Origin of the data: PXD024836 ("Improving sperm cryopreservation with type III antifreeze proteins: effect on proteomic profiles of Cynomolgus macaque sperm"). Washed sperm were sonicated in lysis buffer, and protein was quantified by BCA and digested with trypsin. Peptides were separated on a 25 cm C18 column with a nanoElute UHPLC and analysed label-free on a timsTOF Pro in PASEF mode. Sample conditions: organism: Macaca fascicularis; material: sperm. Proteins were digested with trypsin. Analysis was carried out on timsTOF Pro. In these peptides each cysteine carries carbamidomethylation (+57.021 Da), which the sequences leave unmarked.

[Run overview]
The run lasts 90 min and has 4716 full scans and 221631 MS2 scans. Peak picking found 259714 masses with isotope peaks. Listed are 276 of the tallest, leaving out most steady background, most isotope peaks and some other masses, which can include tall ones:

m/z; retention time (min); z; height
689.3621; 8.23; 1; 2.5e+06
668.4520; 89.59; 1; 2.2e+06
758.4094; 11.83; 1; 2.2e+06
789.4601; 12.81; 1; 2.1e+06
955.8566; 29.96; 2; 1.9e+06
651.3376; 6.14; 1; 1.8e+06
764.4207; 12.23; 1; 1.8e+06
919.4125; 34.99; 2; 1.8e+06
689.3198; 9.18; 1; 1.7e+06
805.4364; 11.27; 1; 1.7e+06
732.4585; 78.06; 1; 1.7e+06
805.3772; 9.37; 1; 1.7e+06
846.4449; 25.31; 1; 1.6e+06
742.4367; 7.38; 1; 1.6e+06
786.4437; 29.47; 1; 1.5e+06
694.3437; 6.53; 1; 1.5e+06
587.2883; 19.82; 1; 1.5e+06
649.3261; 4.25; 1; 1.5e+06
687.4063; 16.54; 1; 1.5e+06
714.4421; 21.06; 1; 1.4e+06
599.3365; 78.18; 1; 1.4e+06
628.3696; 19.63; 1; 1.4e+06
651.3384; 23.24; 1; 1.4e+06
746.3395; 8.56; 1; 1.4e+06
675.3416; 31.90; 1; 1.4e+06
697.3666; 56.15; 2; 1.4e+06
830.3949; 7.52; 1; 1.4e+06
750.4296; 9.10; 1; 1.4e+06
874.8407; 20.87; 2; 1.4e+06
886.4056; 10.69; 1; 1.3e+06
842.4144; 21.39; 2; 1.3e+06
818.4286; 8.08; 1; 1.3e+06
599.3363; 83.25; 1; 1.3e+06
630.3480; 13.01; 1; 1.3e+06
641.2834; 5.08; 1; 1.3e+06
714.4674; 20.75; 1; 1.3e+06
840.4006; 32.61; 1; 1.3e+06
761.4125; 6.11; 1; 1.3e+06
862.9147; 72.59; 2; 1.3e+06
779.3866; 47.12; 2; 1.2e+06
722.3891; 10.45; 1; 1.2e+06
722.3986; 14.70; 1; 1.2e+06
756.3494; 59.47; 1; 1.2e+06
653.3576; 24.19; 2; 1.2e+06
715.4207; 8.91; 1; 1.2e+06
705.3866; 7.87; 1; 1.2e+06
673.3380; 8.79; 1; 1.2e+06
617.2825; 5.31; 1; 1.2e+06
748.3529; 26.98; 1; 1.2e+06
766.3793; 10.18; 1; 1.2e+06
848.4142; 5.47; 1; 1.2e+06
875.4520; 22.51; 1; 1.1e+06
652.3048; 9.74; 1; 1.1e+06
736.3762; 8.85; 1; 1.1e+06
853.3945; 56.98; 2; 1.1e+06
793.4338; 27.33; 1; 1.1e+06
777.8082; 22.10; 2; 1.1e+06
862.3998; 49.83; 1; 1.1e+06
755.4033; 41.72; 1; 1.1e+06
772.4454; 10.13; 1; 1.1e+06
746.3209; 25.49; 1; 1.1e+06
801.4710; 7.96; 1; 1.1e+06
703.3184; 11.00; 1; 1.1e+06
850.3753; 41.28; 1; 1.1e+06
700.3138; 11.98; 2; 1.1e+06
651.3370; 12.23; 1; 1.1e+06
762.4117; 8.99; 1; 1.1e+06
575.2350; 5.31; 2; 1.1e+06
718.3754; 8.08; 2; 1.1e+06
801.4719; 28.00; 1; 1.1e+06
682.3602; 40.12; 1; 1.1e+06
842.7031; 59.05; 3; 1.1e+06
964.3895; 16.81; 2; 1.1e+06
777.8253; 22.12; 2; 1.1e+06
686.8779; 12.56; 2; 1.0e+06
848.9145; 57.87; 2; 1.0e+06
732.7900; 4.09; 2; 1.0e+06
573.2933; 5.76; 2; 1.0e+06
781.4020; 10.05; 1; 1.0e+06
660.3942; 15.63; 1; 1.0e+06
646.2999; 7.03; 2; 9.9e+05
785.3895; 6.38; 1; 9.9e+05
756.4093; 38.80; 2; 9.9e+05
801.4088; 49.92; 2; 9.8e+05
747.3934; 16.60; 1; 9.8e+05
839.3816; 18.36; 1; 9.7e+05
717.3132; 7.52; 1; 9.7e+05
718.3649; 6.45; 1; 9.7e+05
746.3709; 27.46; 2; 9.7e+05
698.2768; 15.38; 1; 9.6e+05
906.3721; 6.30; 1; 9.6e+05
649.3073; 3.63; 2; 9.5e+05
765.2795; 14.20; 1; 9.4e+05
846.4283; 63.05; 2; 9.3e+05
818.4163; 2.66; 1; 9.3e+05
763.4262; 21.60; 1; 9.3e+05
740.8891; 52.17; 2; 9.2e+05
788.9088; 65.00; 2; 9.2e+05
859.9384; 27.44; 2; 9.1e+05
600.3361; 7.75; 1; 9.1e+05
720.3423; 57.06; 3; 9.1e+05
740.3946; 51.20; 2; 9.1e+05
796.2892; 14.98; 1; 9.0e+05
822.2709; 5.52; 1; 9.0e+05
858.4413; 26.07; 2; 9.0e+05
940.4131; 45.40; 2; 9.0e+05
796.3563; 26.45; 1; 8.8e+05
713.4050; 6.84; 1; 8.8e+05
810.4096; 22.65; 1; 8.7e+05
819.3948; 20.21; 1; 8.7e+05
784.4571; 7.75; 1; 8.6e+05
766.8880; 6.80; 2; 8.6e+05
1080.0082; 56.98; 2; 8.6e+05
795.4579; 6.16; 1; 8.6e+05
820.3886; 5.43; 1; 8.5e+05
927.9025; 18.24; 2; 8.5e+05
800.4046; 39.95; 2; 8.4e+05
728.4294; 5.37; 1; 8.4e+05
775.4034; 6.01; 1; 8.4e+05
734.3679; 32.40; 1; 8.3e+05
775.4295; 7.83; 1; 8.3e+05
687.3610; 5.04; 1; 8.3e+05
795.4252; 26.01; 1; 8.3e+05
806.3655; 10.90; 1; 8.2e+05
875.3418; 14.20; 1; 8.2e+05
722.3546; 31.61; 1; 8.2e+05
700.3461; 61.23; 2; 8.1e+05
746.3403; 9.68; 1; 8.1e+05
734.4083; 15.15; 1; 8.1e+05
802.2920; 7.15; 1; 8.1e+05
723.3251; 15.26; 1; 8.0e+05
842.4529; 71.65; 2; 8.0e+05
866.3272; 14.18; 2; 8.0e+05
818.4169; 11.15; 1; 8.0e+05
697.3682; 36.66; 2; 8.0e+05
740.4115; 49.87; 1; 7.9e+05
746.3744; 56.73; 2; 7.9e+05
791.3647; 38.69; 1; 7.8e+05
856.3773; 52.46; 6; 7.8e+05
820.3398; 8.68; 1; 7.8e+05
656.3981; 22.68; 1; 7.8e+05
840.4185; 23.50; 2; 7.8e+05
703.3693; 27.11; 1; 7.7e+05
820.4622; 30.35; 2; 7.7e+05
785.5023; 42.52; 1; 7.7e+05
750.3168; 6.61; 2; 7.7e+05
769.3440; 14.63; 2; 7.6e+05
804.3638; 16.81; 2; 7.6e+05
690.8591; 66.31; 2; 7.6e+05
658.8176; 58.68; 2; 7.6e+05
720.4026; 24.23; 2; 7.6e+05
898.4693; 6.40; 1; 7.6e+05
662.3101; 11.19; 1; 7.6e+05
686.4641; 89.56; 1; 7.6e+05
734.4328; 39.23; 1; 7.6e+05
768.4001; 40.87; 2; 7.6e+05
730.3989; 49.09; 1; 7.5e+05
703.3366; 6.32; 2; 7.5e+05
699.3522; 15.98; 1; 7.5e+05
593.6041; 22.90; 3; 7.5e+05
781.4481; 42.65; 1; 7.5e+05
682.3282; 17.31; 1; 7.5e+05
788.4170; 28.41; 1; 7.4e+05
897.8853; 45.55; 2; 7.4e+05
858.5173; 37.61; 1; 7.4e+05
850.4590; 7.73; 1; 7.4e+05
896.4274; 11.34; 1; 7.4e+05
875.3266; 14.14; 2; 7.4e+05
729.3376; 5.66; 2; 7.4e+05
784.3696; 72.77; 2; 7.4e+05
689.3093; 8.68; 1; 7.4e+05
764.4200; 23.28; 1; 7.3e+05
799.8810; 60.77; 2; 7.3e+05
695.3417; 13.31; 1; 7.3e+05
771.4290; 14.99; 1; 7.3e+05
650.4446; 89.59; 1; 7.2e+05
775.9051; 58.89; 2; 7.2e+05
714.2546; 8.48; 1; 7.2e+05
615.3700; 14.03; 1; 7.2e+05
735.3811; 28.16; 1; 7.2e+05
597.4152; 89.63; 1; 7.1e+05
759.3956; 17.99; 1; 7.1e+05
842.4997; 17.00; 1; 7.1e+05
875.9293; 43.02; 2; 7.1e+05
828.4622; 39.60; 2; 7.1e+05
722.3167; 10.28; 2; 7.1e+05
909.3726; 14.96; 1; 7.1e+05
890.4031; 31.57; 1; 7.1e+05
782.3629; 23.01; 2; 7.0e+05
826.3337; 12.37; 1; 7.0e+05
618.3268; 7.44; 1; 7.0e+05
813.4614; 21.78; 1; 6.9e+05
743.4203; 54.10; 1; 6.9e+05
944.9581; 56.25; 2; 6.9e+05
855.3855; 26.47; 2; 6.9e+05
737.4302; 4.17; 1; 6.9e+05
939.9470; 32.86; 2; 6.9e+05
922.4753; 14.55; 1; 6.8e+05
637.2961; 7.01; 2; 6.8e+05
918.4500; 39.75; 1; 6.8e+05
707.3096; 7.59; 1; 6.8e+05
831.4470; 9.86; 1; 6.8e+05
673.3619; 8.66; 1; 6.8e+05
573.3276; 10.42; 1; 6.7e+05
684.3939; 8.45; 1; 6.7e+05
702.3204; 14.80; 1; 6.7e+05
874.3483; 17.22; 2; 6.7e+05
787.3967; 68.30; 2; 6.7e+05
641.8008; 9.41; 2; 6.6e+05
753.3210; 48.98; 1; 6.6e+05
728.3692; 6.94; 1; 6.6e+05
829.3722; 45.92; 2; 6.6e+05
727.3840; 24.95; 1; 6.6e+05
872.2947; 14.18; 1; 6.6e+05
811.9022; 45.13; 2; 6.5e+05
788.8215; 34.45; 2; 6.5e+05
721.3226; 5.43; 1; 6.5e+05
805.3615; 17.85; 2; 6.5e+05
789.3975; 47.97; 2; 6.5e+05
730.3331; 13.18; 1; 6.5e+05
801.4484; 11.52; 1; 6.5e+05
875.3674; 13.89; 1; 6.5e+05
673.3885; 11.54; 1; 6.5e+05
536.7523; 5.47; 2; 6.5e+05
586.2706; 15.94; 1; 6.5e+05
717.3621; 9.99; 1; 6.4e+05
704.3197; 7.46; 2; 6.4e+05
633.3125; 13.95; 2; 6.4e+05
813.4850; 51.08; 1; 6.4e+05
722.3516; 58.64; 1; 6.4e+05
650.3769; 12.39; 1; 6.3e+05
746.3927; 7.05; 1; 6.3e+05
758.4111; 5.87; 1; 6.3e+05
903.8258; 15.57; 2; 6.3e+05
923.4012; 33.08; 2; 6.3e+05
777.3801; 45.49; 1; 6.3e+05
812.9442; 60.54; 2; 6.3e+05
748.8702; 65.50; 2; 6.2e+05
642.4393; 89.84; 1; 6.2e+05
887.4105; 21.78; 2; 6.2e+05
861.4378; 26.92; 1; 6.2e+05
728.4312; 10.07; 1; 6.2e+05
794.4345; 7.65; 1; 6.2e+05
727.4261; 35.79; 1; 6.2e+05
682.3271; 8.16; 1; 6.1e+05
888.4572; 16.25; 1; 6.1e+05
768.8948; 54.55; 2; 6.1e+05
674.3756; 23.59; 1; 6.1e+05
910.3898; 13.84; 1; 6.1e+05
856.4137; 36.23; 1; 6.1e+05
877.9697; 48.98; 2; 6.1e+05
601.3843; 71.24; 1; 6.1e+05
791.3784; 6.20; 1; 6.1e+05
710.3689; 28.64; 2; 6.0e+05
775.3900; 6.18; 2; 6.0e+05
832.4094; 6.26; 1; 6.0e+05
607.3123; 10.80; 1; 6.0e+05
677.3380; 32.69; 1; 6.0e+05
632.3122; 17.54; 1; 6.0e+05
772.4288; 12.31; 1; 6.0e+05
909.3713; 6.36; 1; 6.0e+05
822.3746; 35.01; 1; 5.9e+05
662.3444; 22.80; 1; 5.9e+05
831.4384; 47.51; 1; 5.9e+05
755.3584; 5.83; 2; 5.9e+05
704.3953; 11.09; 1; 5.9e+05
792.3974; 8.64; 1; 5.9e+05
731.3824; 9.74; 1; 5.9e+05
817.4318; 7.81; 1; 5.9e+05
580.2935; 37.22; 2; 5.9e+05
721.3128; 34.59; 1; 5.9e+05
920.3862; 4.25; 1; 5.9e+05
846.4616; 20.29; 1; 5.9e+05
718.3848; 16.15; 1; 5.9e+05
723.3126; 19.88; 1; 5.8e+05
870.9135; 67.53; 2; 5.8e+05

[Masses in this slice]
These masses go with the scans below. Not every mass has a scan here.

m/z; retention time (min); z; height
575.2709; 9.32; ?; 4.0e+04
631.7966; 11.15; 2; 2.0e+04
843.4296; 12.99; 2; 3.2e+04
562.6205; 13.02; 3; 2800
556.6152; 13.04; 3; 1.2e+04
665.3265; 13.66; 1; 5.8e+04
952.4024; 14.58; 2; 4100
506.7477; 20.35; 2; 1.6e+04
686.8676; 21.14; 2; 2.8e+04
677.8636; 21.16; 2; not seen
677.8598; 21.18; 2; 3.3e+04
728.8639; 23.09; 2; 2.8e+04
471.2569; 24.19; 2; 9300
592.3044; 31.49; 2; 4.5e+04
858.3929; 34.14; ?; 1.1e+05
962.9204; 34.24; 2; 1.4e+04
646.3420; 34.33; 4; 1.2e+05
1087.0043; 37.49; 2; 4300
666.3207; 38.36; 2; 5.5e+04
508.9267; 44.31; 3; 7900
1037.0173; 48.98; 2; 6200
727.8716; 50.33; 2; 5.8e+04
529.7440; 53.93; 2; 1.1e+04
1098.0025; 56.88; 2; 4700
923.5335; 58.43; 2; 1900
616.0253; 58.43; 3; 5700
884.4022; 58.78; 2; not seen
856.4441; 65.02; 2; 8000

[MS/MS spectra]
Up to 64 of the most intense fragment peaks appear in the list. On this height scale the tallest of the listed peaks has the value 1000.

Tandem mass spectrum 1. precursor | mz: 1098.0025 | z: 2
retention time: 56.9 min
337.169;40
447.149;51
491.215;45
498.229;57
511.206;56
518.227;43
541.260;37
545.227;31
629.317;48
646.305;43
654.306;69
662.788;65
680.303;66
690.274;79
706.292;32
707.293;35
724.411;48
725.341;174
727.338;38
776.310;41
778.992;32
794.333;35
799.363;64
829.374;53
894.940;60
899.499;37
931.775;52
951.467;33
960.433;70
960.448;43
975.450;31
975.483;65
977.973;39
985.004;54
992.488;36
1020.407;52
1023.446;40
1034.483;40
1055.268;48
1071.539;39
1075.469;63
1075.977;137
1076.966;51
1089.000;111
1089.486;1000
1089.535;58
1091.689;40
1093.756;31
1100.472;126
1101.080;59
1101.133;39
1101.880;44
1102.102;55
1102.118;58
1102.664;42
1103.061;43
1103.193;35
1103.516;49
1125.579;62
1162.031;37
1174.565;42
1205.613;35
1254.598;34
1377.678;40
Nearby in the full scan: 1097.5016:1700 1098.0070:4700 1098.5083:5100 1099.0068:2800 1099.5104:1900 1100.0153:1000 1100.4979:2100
Match: QDYGLESEVAQHLAATYGDK
Reliability: 65%
Competing matches: none close
What each peak is: 447.149: b4-NH3 | 654.306: y6 | 706.292: b6 | 725.341: y7 | 727.338: b13-NH3++ | 776.310: b7-NH3 | 894.940: y17++ | 975.483: y9 | 1075.469: b10-NH3 | 1089.000: precursor-H2O++ | 1089.486: precursor-NH3++ | 1174.565: y11

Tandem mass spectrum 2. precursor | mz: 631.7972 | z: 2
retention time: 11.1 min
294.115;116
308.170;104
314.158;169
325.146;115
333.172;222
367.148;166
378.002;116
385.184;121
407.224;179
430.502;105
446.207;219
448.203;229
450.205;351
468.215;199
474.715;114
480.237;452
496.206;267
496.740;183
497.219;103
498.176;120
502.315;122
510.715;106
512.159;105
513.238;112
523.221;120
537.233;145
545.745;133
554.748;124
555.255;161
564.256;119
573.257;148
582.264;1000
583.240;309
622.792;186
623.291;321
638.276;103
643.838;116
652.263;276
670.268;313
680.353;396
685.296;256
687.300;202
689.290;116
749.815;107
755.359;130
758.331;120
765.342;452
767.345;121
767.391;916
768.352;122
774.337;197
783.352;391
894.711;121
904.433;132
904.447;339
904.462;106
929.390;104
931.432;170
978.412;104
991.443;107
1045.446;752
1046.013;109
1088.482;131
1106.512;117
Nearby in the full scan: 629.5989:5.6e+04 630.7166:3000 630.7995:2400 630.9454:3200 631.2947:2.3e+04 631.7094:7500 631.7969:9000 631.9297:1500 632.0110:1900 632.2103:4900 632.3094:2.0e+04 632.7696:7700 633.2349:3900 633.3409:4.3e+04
Match: VGDSHSSIFDAK
Reliability: 99%
Competing matches: none close
What each peak is: 333.172: y3 | 468.215: a5 | 480.237: y4 | 496.206: b5 | 523.221: b10++ | 573.257: y11-H2O++ | 582.264: y11++ | 583.240: b6 | 622.792: precursor-H2O++ | 623.291: precursor-NH3++ | 652.263: b7-H2O | 670.268: b7 | 680.353: y6 | 755.359: a8 | 765.342: b8-H2O | 767.391: y7 | 783.352: b8 | 904.447: y8 | 1045.446: b10 | 1088.482: y10-H2O | 1106.512: y10

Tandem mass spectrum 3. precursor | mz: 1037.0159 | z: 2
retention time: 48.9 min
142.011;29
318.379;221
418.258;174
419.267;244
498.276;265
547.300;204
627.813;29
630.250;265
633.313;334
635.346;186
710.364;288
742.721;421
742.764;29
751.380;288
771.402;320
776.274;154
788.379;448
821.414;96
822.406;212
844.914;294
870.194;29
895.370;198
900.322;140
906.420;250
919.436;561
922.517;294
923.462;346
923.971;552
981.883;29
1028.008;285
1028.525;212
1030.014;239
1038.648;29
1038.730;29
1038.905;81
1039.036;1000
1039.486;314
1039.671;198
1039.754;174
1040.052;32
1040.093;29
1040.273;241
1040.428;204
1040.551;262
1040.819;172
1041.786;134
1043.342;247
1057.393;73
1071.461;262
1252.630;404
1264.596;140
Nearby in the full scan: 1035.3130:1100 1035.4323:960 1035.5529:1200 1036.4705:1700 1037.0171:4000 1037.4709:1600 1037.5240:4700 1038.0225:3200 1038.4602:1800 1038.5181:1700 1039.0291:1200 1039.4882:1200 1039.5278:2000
Match: LDGVLHDASQDLVYETVAK
Reliability: 99%
Competing matches: none close
What each peak is: 418.258: y4 | 547.300: y5 | 635.346: b6 | 710.364: y6 | 788.379: y14++ | 821.414: b8 | 844.914: y15++ | 919.436: b17-H2O++ | 922.517: y8 | 1028.008: precursor-H2O++ | 1028.525: precursor-NH3++ | 1252.630: y11 | 1264.596: b12

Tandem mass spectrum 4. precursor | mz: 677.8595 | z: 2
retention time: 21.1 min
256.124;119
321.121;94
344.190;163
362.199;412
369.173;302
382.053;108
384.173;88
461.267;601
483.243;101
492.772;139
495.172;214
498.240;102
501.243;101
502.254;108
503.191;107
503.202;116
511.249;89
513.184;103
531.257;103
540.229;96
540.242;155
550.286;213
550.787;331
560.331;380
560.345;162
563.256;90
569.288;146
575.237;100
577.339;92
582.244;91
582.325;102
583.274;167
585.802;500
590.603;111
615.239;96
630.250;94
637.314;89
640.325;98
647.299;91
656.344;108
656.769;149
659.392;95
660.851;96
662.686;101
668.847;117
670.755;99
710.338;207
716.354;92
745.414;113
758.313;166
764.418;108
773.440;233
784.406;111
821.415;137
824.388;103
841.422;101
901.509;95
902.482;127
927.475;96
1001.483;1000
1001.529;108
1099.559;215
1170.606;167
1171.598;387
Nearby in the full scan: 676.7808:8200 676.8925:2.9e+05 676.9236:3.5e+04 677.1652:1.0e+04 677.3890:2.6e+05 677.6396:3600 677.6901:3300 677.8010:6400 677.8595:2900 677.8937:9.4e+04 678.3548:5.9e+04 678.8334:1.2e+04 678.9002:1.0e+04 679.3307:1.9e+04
Match: AIADT[Dehydrated]GANVVVTGGK
Reliability: 70%
Competing matches: AIAD[Dehydrated]TGANVVVTGGK - 15%
Too few site-determining ions to place the modification firmly.
What each peak is, taking the likeliest candidate: 344.190: y4-H2O | 362.199: y4 | 461.267: y5 | 492.772: y11++ | 511.249: b6 | 550.286: y12++ | 560.345: y6 | 585.802: y13++ | 659.392: y7 | 668.847: precursor-H2O++ | 773.440: y8 | 901.509: y10 | 1099.559: y12 | 1170.606: y13

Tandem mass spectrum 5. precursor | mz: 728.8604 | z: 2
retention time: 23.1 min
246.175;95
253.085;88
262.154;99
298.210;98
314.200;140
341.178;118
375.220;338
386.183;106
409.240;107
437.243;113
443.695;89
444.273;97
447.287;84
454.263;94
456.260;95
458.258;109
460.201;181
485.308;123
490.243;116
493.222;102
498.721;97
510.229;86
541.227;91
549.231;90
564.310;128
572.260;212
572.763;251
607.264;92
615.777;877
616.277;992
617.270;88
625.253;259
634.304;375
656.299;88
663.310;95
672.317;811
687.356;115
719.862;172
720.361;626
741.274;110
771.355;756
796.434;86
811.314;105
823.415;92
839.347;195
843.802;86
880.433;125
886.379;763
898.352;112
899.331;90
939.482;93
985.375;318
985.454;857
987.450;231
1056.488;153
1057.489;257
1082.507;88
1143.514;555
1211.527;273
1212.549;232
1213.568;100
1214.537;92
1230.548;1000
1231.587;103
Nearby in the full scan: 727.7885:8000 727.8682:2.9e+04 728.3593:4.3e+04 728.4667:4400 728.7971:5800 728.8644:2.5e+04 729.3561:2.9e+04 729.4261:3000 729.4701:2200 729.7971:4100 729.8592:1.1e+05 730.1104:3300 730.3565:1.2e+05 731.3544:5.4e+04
Match: LLSSAVDHGSDEVK
Reliability: 99%
Competing matches: none close
What each peak is: 246.175: y2 | 314.200: b3 | 375.220: y3 | 386.183: y7++ | 443.695: y8++ | 454.263: b5-H2O | 490.243: y4 | 493.222: y9++ | 572.260: y11++ | 572.763: y11++ iso1 | 607.264: y12-NH3++ | 615.777: y12++ | 616.277: y6-H2O | 617.270: y6-NH3 | 634.304: y6 | 663.310: y13-H2O++ | 672.317: y13++ | 719.862: precursor-H2O++ | 771.355: y7 | 823.415: b8 | 880.433: b9 | 886.379: y8 | 985.454: y9 | 1056.488: y10 | 1082.507: b11 | 1143.514: y11 | 1211.527: b12 | 1212.549: y12-H2O | 1230.548: y12

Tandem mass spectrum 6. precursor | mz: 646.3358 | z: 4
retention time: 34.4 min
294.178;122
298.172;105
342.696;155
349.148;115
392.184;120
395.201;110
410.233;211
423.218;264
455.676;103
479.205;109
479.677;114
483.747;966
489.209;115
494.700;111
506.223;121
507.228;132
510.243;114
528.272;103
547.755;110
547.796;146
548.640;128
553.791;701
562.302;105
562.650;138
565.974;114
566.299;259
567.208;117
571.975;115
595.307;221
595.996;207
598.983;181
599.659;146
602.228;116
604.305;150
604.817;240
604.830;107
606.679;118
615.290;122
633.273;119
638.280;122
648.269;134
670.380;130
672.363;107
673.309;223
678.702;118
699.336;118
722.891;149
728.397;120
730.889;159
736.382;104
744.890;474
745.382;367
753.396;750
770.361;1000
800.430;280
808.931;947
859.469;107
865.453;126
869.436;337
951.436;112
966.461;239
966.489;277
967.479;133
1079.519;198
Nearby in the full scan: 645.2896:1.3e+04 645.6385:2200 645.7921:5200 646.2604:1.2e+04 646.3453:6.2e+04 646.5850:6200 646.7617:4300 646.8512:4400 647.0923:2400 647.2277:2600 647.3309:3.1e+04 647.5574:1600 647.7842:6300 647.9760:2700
Match: EELRPIRPDTPPSKPVAFEEFK
Reliability: 90%
Competing matches: none close
What each peak is: 294.178: y2 | 410.233: PPSK internal | 423.218: y3 | 483.747: y8++ | 528.272: b4 | 547.796: y9++ | 553.791: b9++ | 571.975: b15+++ | 595.307: b10-H2O++ | 673.309: PVAFEE internal | 699.336: y5 | 736.382: b13-NH3++ | 744.890: b13++ | 770.361: y6 | 800.430: b14-NH3++ | 808.931: b14++ | 869.436: y7 | 966.489: y8

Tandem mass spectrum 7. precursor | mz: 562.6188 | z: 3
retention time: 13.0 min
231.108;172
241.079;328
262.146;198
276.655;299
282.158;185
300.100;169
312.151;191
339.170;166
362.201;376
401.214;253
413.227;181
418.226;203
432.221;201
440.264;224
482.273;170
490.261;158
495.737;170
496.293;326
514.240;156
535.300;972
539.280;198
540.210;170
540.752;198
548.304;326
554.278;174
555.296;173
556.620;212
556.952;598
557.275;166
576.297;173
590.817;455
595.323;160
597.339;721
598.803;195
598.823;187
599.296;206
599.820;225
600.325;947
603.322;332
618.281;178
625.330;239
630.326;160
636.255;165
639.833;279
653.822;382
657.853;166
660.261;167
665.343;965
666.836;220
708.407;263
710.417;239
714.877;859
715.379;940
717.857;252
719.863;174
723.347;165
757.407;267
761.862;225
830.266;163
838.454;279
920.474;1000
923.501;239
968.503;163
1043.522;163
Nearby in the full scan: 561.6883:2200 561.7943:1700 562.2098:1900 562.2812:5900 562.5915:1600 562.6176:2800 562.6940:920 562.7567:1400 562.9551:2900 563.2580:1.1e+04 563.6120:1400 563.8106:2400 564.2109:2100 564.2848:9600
Match: QEVMEGVRPVAQAGSK
Reliability: 90%
Competing matches: none close
What each peak is: 241.079: b2-NH3 | 339.170: b3-H2O | 362.201: y4 | 490.261: y5 | 535.300: y11++ | 554.278: b10-H2O++ | 556.620: precursor-H2O+++ | 556.952: precursor-NH3+++ | 590.817: y12-H2O++ | 598.803: b11++ | 599.820: y12++ | 653.822: b12-H2O++ | 665.343: y13++ | 714.877: y14++ | 715.379: y14++ iso1 | 717.857: b14-H2O++ | 757.407: y8 | 761.862: b15-NH3++

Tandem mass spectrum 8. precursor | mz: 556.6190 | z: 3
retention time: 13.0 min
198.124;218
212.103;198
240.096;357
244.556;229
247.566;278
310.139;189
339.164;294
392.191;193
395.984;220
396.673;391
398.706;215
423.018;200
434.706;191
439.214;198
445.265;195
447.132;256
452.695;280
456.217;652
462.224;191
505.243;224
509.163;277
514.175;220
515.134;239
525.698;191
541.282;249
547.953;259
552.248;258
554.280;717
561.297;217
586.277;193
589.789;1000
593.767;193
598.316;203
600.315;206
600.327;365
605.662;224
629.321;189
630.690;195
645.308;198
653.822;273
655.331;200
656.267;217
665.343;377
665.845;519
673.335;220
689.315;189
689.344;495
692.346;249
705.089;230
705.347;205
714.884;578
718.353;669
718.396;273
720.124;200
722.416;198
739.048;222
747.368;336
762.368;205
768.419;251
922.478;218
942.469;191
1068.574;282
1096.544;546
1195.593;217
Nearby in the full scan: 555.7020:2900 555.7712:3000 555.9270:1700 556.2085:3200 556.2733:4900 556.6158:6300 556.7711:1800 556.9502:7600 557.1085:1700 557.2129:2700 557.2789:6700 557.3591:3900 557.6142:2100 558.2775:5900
Match: QE[Dehydrated]VMEGVRPVAQAGSK
Reliability: 40%
Competing matches: none close
What each peak is: 212.103: a2 | 240.096: b2 | 339.164: b3 | 456.217: b8++ | 554.280: b10++ | 561.297: y6 | 589.789: b11++ | 645.308: b12-NH3++ | 653.822: b12++ | 656.267: b6 | 665.343: y13++ | 665.845: y13++ iso1 | 689.344: b13++ | 714.884: y14++

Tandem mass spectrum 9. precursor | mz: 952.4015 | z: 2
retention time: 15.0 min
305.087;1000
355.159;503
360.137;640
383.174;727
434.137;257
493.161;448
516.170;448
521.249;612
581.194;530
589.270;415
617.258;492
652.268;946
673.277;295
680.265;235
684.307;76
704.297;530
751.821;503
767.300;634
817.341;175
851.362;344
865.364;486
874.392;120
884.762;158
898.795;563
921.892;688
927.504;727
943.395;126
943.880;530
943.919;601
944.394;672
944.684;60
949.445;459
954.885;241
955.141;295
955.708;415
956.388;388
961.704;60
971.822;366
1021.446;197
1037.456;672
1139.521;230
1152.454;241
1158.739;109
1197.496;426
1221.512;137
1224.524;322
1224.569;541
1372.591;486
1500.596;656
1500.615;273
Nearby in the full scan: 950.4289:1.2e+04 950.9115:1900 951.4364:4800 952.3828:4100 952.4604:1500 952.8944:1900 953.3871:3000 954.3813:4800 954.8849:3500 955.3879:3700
Match: CSGVEFSTSGHAYTDTGK
Reliability: 70%
Competing matches: none close
What each peak is: 305.087: b3 | 521.249: y5 | 652.268: a6 | 680.265: b6 | 684.307: y6 | 767.300: b7 | 874.392: y8-H2O | 943.395: precursor-H2O++ | 943.880: precursor-NH3++ | 949.445: y9 | 1224.569: y12

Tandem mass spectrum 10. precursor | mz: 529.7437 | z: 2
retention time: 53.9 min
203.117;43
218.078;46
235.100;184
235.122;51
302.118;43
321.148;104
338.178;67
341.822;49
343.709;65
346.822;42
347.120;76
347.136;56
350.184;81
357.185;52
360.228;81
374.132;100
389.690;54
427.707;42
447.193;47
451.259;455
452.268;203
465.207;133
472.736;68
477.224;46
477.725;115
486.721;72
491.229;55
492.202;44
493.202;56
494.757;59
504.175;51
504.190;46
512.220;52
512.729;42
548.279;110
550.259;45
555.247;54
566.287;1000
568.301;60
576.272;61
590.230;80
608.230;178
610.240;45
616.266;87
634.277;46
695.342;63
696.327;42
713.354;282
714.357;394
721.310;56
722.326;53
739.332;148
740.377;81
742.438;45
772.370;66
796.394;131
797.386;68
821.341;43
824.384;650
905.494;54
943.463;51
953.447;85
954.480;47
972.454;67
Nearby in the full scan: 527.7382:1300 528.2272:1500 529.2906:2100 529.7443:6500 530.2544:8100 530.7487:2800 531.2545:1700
Match: DFT[Dehydrated]FDLYR
Reliability: 85%
Competing matches: none close
What each peak is: 321.148: y2-NH3 | 338.178: y2 | 357.185: y5++ | 389.690: y6-H2O++ | 451.259: y3 | 465.207: a4 | 493.202: b4 | 548.279: y4-H2O | 566.287: y4 | 608.230: b5 | 695.342: y5-H2O | 696.327: y5-NH3 | 713.354: y5 | 721.310: b6 | 796.394: y6 | 943.463: y7

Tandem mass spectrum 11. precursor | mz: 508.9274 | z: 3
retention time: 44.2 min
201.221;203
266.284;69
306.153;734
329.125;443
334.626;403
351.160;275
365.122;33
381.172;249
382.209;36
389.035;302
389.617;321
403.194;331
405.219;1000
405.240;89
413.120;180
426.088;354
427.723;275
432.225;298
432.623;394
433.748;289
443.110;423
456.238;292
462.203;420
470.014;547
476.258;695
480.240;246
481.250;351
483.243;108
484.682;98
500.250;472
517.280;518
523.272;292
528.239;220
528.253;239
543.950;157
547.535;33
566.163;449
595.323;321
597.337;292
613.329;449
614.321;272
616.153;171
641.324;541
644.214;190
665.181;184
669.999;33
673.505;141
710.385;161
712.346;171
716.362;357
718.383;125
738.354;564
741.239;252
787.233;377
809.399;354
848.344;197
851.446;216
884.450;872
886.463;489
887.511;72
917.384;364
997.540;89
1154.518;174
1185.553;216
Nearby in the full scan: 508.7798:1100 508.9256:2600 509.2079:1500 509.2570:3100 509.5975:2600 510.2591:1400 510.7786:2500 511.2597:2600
Match: PPADFIPAHVAFDK
Reliability: 75%
Competing matches: none close
What each peak is: 381.172: b4 | 480.240: y4 | 523.272: b10++ | 528.239: b5 | 613.329: a6 | 641.324: b6 | 716.362: y6 | 809.399: b8 | 884.450: y8 | 997.540: y9

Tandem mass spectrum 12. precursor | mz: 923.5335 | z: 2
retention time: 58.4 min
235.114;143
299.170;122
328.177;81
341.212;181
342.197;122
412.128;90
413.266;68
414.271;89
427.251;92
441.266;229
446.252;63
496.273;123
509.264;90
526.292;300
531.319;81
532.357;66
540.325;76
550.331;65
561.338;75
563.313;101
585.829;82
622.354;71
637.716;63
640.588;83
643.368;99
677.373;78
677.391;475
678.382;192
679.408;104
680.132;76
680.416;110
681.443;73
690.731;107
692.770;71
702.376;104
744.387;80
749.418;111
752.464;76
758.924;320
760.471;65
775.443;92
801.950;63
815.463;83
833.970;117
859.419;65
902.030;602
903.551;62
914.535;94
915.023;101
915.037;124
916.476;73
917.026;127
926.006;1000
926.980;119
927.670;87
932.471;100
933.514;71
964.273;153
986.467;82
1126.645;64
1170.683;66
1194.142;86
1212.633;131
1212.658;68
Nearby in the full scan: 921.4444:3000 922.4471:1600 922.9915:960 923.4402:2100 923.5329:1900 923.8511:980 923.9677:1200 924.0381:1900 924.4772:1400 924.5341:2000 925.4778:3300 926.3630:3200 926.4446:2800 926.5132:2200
Match: none found

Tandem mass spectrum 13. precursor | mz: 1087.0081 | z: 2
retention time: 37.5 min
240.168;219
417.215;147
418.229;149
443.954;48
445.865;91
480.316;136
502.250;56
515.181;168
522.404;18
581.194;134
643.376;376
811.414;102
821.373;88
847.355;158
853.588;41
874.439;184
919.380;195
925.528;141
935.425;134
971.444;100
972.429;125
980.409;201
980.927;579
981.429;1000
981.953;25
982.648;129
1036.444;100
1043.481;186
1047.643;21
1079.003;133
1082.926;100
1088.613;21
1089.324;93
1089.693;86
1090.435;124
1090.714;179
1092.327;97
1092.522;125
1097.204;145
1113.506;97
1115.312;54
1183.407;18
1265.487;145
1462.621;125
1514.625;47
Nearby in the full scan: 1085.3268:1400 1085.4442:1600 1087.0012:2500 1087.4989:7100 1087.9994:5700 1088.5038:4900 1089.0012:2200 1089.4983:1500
Match: IVPGLYACGEAACASVHGANR
Reliability: 90%
Competing matches: none close
What each peak is: 417.215: y4 | 480.316: b5 | 643.376: b6 | 811.414: y8 | 847.355: y16++ | 874.439: b8 | 971.444: y9 | 972.429: y19-NH3++ | 980.927: y19++ | 981.429: y19++ iso1 | 1113.506: y11

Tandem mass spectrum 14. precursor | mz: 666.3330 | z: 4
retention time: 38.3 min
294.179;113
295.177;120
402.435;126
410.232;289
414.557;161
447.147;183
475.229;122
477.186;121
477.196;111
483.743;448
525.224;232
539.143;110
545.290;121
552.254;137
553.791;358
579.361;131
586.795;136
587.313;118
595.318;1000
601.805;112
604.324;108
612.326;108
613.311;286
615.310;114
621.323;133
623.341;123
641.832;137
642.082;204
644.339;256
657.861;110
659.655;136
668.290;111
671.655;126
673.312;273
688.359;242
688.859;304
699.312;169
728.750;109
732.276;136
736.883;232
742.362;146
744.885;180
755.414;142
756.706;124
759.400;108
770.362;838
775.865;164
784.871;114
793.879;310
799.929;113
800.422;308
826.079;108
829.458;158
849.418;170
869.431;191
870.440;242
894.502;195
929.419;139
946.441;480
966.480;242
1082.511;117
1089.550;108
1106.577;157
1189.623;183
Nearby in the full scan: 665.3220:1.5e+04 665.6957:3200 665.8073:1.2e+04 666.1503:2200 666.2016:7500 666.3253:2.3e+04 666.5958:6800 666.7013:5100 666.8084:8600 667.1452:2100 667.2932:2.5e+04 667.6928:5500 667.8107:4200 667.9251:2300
Relative to scan 6, this peptide measures about 79.99 Da heavier. Shared peaks include that scan's b9++, y2, y6, y7, y8 and y8++. Moved by the same mass, divided by the ion's charge: scan 6's b13++ to 784.871.
Match: EELRPIRPDT[Phospho]PPSKPVAFEEFK
Reliability: 85%
Competing matches: none close
What each peak is: 294.179: y2 | 410.232: PPSK internal | 475.229: y8-NH3++ | 483.743: y8++ | 545.290: b9-NH3++ | 552.254: y4 | 553.791: b9++ | 595.318: b10-H3PO4++ | 601.805: y20++++ | 641.832: precursor-H3PO4++++ | 642.082: precursor-H3PO4++++ iso1 | 673.312: PVAFEE internal | 688.359: y12++ | 688.859: y12++ iso1 | 770.362: y6 | 775.865: b13-H2O++ | 784.871: b13++ | 799.929: b14-H3PO4++ | 869.431: y7 | 894.502: b7 | 966.480: y8 | 1089.550: b9-NH3 | 1106.577: b9 | 1189.623: b10-H3PO4

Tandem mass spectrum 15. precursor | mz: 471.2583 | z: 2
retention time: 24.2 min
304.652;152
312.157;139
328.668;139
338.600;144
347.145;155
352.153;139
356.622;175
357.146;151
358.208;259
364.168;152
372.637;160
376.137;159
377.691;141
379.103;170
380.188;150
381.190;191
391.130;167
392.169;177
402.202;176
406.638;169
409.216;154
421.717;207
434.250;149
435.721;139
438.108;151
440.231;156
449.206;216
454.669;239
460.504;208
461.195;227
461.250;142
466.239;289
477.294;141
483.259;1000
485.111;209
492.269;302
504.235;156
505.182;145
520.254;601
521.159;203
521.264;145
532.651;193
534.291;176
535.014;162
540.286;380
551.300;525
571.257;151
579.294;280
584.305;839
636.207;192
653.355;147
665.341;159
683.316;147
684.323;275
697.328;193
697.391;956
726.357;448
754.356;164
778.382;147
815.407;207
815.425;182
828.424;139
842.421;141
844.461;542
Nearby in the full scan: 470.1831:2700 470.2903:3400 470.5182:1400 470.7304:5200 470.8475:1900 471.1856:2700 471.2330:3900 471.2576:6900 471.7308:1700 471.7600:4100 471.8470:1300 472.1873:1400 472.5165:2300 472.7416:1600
Match: PFLTPGPGR
Reliability: 98%
Competing matches: none close
What each peak is: 312.157: y3-NH3 | 358.208: b3 | 466.239: y5-NH3 | 483.259: y5 | 584.305: y6 | 697.391: y7 | 844.461: y8

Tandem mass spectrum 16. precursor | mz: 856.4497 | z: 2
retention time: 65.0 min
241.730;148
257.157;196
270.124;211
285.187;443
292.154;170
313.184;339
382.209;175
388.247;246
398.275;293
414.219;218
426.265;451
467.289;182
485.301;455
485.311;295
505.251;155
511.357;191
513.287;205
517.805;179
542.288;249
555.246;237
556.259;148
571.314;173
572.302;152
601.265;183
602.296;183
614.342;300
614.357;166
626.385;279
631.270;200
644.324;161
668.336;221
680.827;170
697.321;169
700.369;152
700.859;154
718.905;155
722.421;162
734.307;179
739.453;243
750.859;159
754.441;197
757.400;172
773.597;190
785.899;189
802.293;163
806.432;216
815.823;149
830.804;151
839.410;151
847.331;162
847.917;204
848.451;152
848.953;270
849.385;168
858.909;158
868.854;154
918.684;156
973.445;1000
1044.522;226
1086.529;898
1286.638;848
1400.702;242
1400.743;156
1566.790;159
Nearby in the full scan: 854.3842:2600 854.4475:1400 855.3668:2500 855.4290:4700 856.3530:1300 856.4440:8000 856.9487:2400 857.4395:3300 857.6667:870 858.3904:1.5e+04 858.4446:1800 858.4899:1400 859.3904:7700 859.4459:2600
Match: AAGIISLLDEDEPQLK
Reliability: 80%
Competing matches: none close
What each peak is: 313.184: b4 | 398.275: a5 | 426.265: b5 | 485.311: y4 | 614.357: y5 | 626.385: b7 | 700.369: y12++ | 973.445: y8 | 1086.529: y9 | 1286.638: y11

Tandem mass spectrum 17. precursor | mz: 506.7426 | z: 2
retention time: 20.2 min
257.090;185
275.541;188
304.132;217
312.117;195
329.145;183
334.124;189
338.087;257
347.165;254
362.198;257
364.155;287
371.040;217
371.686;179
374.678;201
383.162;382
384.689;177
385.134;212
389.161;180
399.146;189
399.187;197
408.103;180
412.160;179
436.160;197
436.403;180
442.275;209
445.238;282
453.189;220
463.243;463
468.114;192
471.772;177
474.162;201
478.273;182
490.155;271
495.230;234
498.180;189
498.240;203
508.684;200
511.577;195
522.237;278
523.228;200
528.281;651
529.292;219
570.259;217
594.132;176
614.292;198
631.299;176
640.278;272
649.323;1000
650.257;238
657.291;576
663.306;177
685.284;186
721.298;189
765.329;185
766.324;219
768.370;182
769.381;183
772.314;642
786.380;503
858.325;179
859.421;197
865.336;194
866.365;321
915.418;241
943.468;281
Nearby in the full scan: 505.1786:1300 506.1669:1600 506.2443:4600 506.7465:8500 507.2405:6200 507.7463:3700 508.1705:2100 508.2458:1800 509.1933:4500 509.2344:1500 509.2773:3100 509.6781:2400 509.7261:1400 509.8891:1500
Match: PEHWTNTK
Reliability: 99%
Competing matches: none close
What each peak is: 362.198: y3 | 364.155: b3 | 383.162: b6++ | 384.689: y6-H2O++ | 445.238: y4-H2O | 463.243: y4 | 631.299: y5-H2O | 649.323: y5 | 765.329: b6 | 768.370: y6-H2O | 786.380: y6 | 866.365: b7 | 915.418: y7

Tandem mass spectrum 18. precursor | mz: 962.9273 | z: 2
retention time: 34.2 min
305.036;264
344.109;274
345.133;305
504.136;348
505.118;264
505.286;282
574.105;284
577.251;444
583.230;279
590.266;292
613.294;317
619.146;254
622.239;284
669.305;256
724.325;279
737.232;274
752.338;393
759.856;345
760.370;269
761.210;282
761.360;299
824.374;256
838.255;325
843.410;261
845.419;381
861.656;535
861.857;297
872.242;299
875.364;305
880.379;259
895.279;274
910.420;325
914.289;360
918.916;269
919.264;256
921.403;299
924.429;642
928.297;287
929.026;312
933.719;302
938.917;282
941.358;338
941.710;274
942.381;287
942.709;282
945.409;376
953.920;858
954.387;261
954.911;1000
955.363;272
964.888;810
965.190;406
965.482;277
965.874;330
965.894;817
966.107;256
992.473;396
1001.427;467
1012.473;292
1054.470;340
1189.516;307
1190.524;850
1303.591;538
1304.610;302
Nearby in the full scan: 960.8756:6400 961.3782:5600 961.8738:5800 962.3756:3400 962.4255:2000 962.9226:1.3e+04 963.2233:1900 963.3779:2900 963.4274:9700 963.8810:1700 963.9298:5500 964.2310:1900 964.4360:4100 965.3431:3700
Match: YNEQSLHESLFGEESR
Reliability: 90%
Competing matches: none close
What each peak is: 577.251: y5 | 622.239: b5 | 724.325: y6 | 759.856: y13++ | 824.374: y14++ | 924.429: y8 | 953.920: precursor-H2O++ | 1001.427: b8 | 1190.524: y10

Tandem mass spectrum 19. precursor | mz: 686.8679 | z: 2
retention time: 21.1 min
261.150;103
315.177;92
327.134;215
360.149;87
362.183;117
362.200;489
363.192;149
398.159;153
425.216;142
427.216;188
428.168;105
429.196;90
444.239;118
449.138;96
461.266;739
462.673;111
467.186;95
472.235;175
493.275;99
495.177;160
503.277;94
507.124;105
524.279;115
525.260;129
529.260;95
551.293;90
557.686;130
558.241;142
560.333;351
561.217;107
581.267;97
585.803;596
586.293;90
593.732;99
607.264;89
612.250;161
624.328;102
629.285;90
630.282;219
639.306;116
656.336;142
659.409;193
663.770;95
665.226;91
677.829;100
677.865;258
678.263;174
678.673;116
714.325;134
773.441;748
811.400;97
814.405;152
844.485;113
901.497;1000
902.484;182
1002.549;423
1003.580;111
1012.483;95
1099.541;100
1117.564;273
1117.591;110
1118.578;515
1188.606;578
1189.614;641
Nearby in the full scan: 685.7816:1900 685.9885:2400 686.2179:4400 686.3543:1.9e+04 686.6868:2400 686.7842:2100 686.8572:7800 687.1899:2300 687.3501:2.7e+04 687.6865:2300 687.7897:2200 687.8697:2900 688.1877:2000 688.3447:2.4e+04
Match: AIADTGANVVVTGGK
Reliability: 99%
Competing matches: none close
What each peak is: 261.150: y3 | 362.200: y4 | 444.239: y5-NH3 | 461.266: y5 | 472.235: b5 | 529.260: b6 | 560.333: y6 | 585.803: y13-H2O++ | 586.293: y13-NH3++ | 659.409: y7 | 677.865: precursor-H2O++ | 714.325: b8 | 773.441: y8 | 844.485: y9 | 901.497: y10 | 1002.549: y11 | 1117.591: y12 | 1188.606: y13 | 1189.614: y13 iso1

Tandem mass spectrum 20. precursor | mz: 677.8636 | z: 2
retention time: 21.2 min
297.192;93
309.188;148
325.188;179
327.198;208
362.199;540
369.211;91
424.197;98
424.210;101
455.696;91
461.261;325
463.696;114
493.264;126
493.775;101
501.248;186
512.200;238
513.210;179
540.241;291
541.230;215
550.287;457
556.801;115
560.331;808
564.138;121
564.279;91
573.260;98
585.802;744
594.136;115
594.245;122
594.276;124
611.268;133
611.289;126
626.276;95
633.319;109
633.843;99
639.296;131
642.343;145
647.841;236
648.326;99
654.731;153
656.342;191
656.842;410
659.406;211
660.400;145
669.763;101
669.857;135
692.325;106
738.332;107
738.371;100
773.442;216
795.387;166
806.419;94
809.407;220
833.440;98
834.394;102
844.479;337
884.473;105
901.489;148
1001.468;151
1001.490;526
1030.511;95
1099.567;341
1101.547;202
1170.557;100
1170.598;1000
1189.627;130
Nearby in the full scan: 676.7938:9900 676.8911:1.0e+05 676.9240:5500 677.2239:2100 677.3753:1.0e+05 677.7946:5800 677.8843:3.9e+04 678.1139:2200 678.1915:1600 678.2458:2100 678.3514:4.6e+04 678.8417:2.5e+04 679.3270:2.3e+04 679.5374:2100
Relative to scan 19, this peptide measures about 18.01 Da lighter. Shared peaks include scan 19's y4, y6, y7, y8 and y9. Shifted by that mass: scan 19's y12 to 1099.567, y13 to 1170.598.
Match: AIADT[Dehydrated]GANVVVTGGK
Reliability: 55%
Competing matches: AIAD[Dehydrated]TGANVVVTGGK - 35%
Too few site-determining ions to place the modification firmly.
What each peak is, taking the likeliest candidate: 362.199: y4 | 550.287: y12++ | 560.331: y6 | 585.802: y13++ | 642.343: y14++ | 659.406: y7 | 773.442: y8 | 795.387: b9 | 844.479: y9 | 884.473: y10-NH3 | 1099.567: y12 | 1170.598: y13

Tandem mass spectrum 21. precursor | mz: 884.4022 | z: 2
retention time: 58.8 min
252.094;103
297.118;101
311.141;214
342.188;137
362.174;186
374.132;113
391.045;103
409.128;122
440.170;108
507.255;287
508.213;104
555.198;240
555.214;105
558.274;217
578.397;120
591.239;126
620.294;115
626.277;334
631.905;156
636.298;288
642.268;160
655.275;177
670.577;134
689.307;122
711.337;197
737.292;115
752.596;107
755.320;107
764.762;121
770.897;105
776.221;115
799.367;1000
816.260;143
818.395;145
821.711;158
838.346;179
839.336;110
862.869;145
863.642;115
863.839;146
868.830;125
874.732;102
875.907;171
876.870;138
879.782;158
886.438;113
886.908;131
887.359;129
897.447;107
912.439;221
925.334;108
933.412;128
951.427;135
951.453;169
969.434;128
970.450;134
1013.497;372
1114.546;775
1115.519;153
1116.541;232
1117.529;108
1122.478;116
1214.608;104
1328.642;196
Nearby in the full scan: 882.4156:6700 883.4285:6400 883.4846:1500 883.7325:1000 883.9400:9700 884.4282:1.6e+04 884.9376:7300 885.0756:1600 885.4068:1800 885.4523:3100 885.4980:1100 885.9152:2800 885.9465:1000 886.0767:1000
Match: FYEDVTTLYEGFQR
Reliability: 99%
Competing matches: none close
What each peak is: 311.141: b2 | 507.255: y8++ | 555.214: b4 | 636.298: y5 | 755.320: b6 | 799.367: y6 | 838.346: b7-H2O | 875.907: precursor-NH3++ | 912.439: y7 | 951.453: b8-H2O | 1013.497: y8 | 1114.546: y9 | 1328.642: y11

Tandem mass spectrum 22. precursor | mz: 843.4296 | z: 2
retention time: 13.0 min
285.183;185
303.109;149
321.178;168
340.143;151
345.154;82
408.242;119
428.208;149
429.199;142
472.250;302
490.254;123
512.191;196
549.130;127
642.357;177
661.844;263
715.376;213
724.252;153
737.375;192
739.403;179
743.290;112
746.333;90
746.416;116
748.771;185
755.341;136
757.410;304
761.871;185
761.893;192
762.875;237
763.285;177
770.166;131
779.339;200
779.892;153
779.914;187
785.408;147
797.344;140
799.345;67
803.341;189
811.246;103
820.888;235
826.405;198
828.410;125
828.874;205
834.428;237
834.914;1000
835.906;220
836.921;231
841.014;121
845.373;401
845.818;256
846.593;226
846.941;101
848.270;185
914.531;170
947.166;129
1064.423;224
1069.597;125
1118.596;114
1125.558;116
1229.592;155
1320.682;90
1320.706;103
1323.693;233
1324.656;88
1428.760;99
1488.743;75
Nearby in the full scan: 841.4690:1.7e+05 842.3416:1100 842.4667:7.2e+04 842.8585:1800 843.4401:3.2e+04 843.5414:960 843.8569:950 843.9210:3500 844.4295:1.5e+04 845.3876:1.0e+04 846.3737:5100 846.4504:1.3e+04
Match: QEVMEGVRPVAQAGSK
Reliability: 90%
Competing matches: none close
What each peak is: 340.143: b3-NH3 | 472.250: y5-H2O | 490.254: y5 | 642.357: y7-H2O | 739.403: y8-H2O | 757.410: y8 | 834.428: precursor-H2O++ | 834.914: precursor-NH3++ | 1069.597: y11 | 1125.558: b10 | 1324.656: b12 | 1428.760: y14

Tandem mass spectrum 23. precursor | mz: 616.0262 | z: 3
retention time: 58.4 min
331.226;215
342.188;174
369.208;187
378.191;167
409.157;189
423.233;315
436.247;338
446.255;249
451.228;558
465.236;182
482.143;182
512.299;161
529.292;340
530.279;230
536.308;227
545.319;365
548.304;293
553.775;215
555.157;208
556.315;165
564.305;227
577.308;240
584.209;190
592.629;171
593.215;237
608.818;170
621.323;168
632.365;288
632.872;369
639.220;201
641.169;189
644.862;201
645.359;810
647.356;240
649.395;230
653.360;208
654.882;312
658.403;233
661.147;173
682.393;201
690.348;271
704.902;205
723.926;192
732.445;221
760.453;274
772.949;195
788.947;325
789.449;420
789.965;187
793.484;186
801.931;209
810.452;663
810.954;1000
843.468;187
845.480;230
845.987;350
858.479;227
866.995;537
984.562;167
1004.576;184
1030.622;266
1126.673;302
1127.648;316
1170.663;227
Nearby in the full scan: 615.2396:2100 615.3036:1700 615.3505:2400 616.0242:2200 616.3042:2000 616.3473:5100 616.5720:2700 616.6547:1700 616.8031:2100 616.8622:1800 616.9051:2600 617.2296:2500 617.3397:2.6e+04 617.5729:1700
Match: LLDVVHPAAK[Carbamyl]TLVDIAK
Reliability: 30%
Competing matches: none close
What each peak is: 331.226: y3 | 446.255: y4 | 451.228: DVVH internal | 545.319: y5 | 644.862: y12-H2O++ | 645.359: y12-NH3++ | 658.403: y6 | 801.931: y15-NH3++ | 810.452: y15++ | 810.954: y15++ iso1 | 845.480: b8 | 858.479: y16-NH3++ | 866.995: y16++ | 984.562: y9-NH3 | 1170.663: b11-H2O

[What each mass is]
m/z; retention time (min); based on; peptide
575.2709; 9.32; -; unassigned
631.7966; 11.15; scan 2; VGDSHSSIFDAK
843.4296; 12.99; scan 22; QEVMEGVRPVAQAGSK
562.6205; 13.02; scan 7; QEVMEGVRPVAQAGSK
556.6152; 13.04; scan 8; QE[Dehydrated]VMEGVRPVAQAGSK (only a guess)
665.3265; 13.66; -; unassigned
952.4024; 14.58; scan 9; CSGVEFSTSGHAYTDTGK (uncertain)
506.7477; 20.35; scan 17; PEHWTNTK
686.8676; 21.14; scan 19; AIADTGANVVVTGGK
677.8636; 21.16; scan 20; AIADT[Dehydrated]GANVVVTGGK (site uncertain)
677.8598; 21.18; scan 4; AIADT[Dehydrated]GANVVVTGGK (site uncertain)
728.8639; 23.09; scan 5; LLSSAVDHGSDEVK
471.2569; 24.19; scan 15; PFLTPGPGR
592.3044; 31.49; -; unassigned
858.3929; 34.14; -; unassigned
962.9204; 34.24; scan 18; YNEQSLHESLFGEESR
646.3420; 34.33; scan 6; EELRPIRPDTPPSKPVAFEEFK
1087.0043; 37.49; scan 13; IVPGLYACGEAACASVHGANR
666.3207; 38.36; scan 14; EELRPIRPDT[Phospho]PPSKPVAFEEFK
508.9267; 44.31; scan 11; PPADFIPAHVAFDK (uncertain)
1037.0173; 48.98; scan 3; LDGVLHDASQDLVYETVAK
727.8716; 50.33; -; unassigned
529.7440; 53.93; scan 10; DFT[Dehydrated]FDLYR
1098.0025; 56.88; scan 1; QDYGLESEVAQHLAATYGDK (uncertain)
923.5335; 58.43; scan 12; unassigned
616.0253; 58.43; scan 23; LLDVVHPAAK[Carbamyl]TLVDIAK (only a guess)
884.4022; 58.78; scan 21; FYEDVTTLYEGFQR
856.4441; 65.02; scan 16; AAGIISLLDEDEPQLK (uncertain)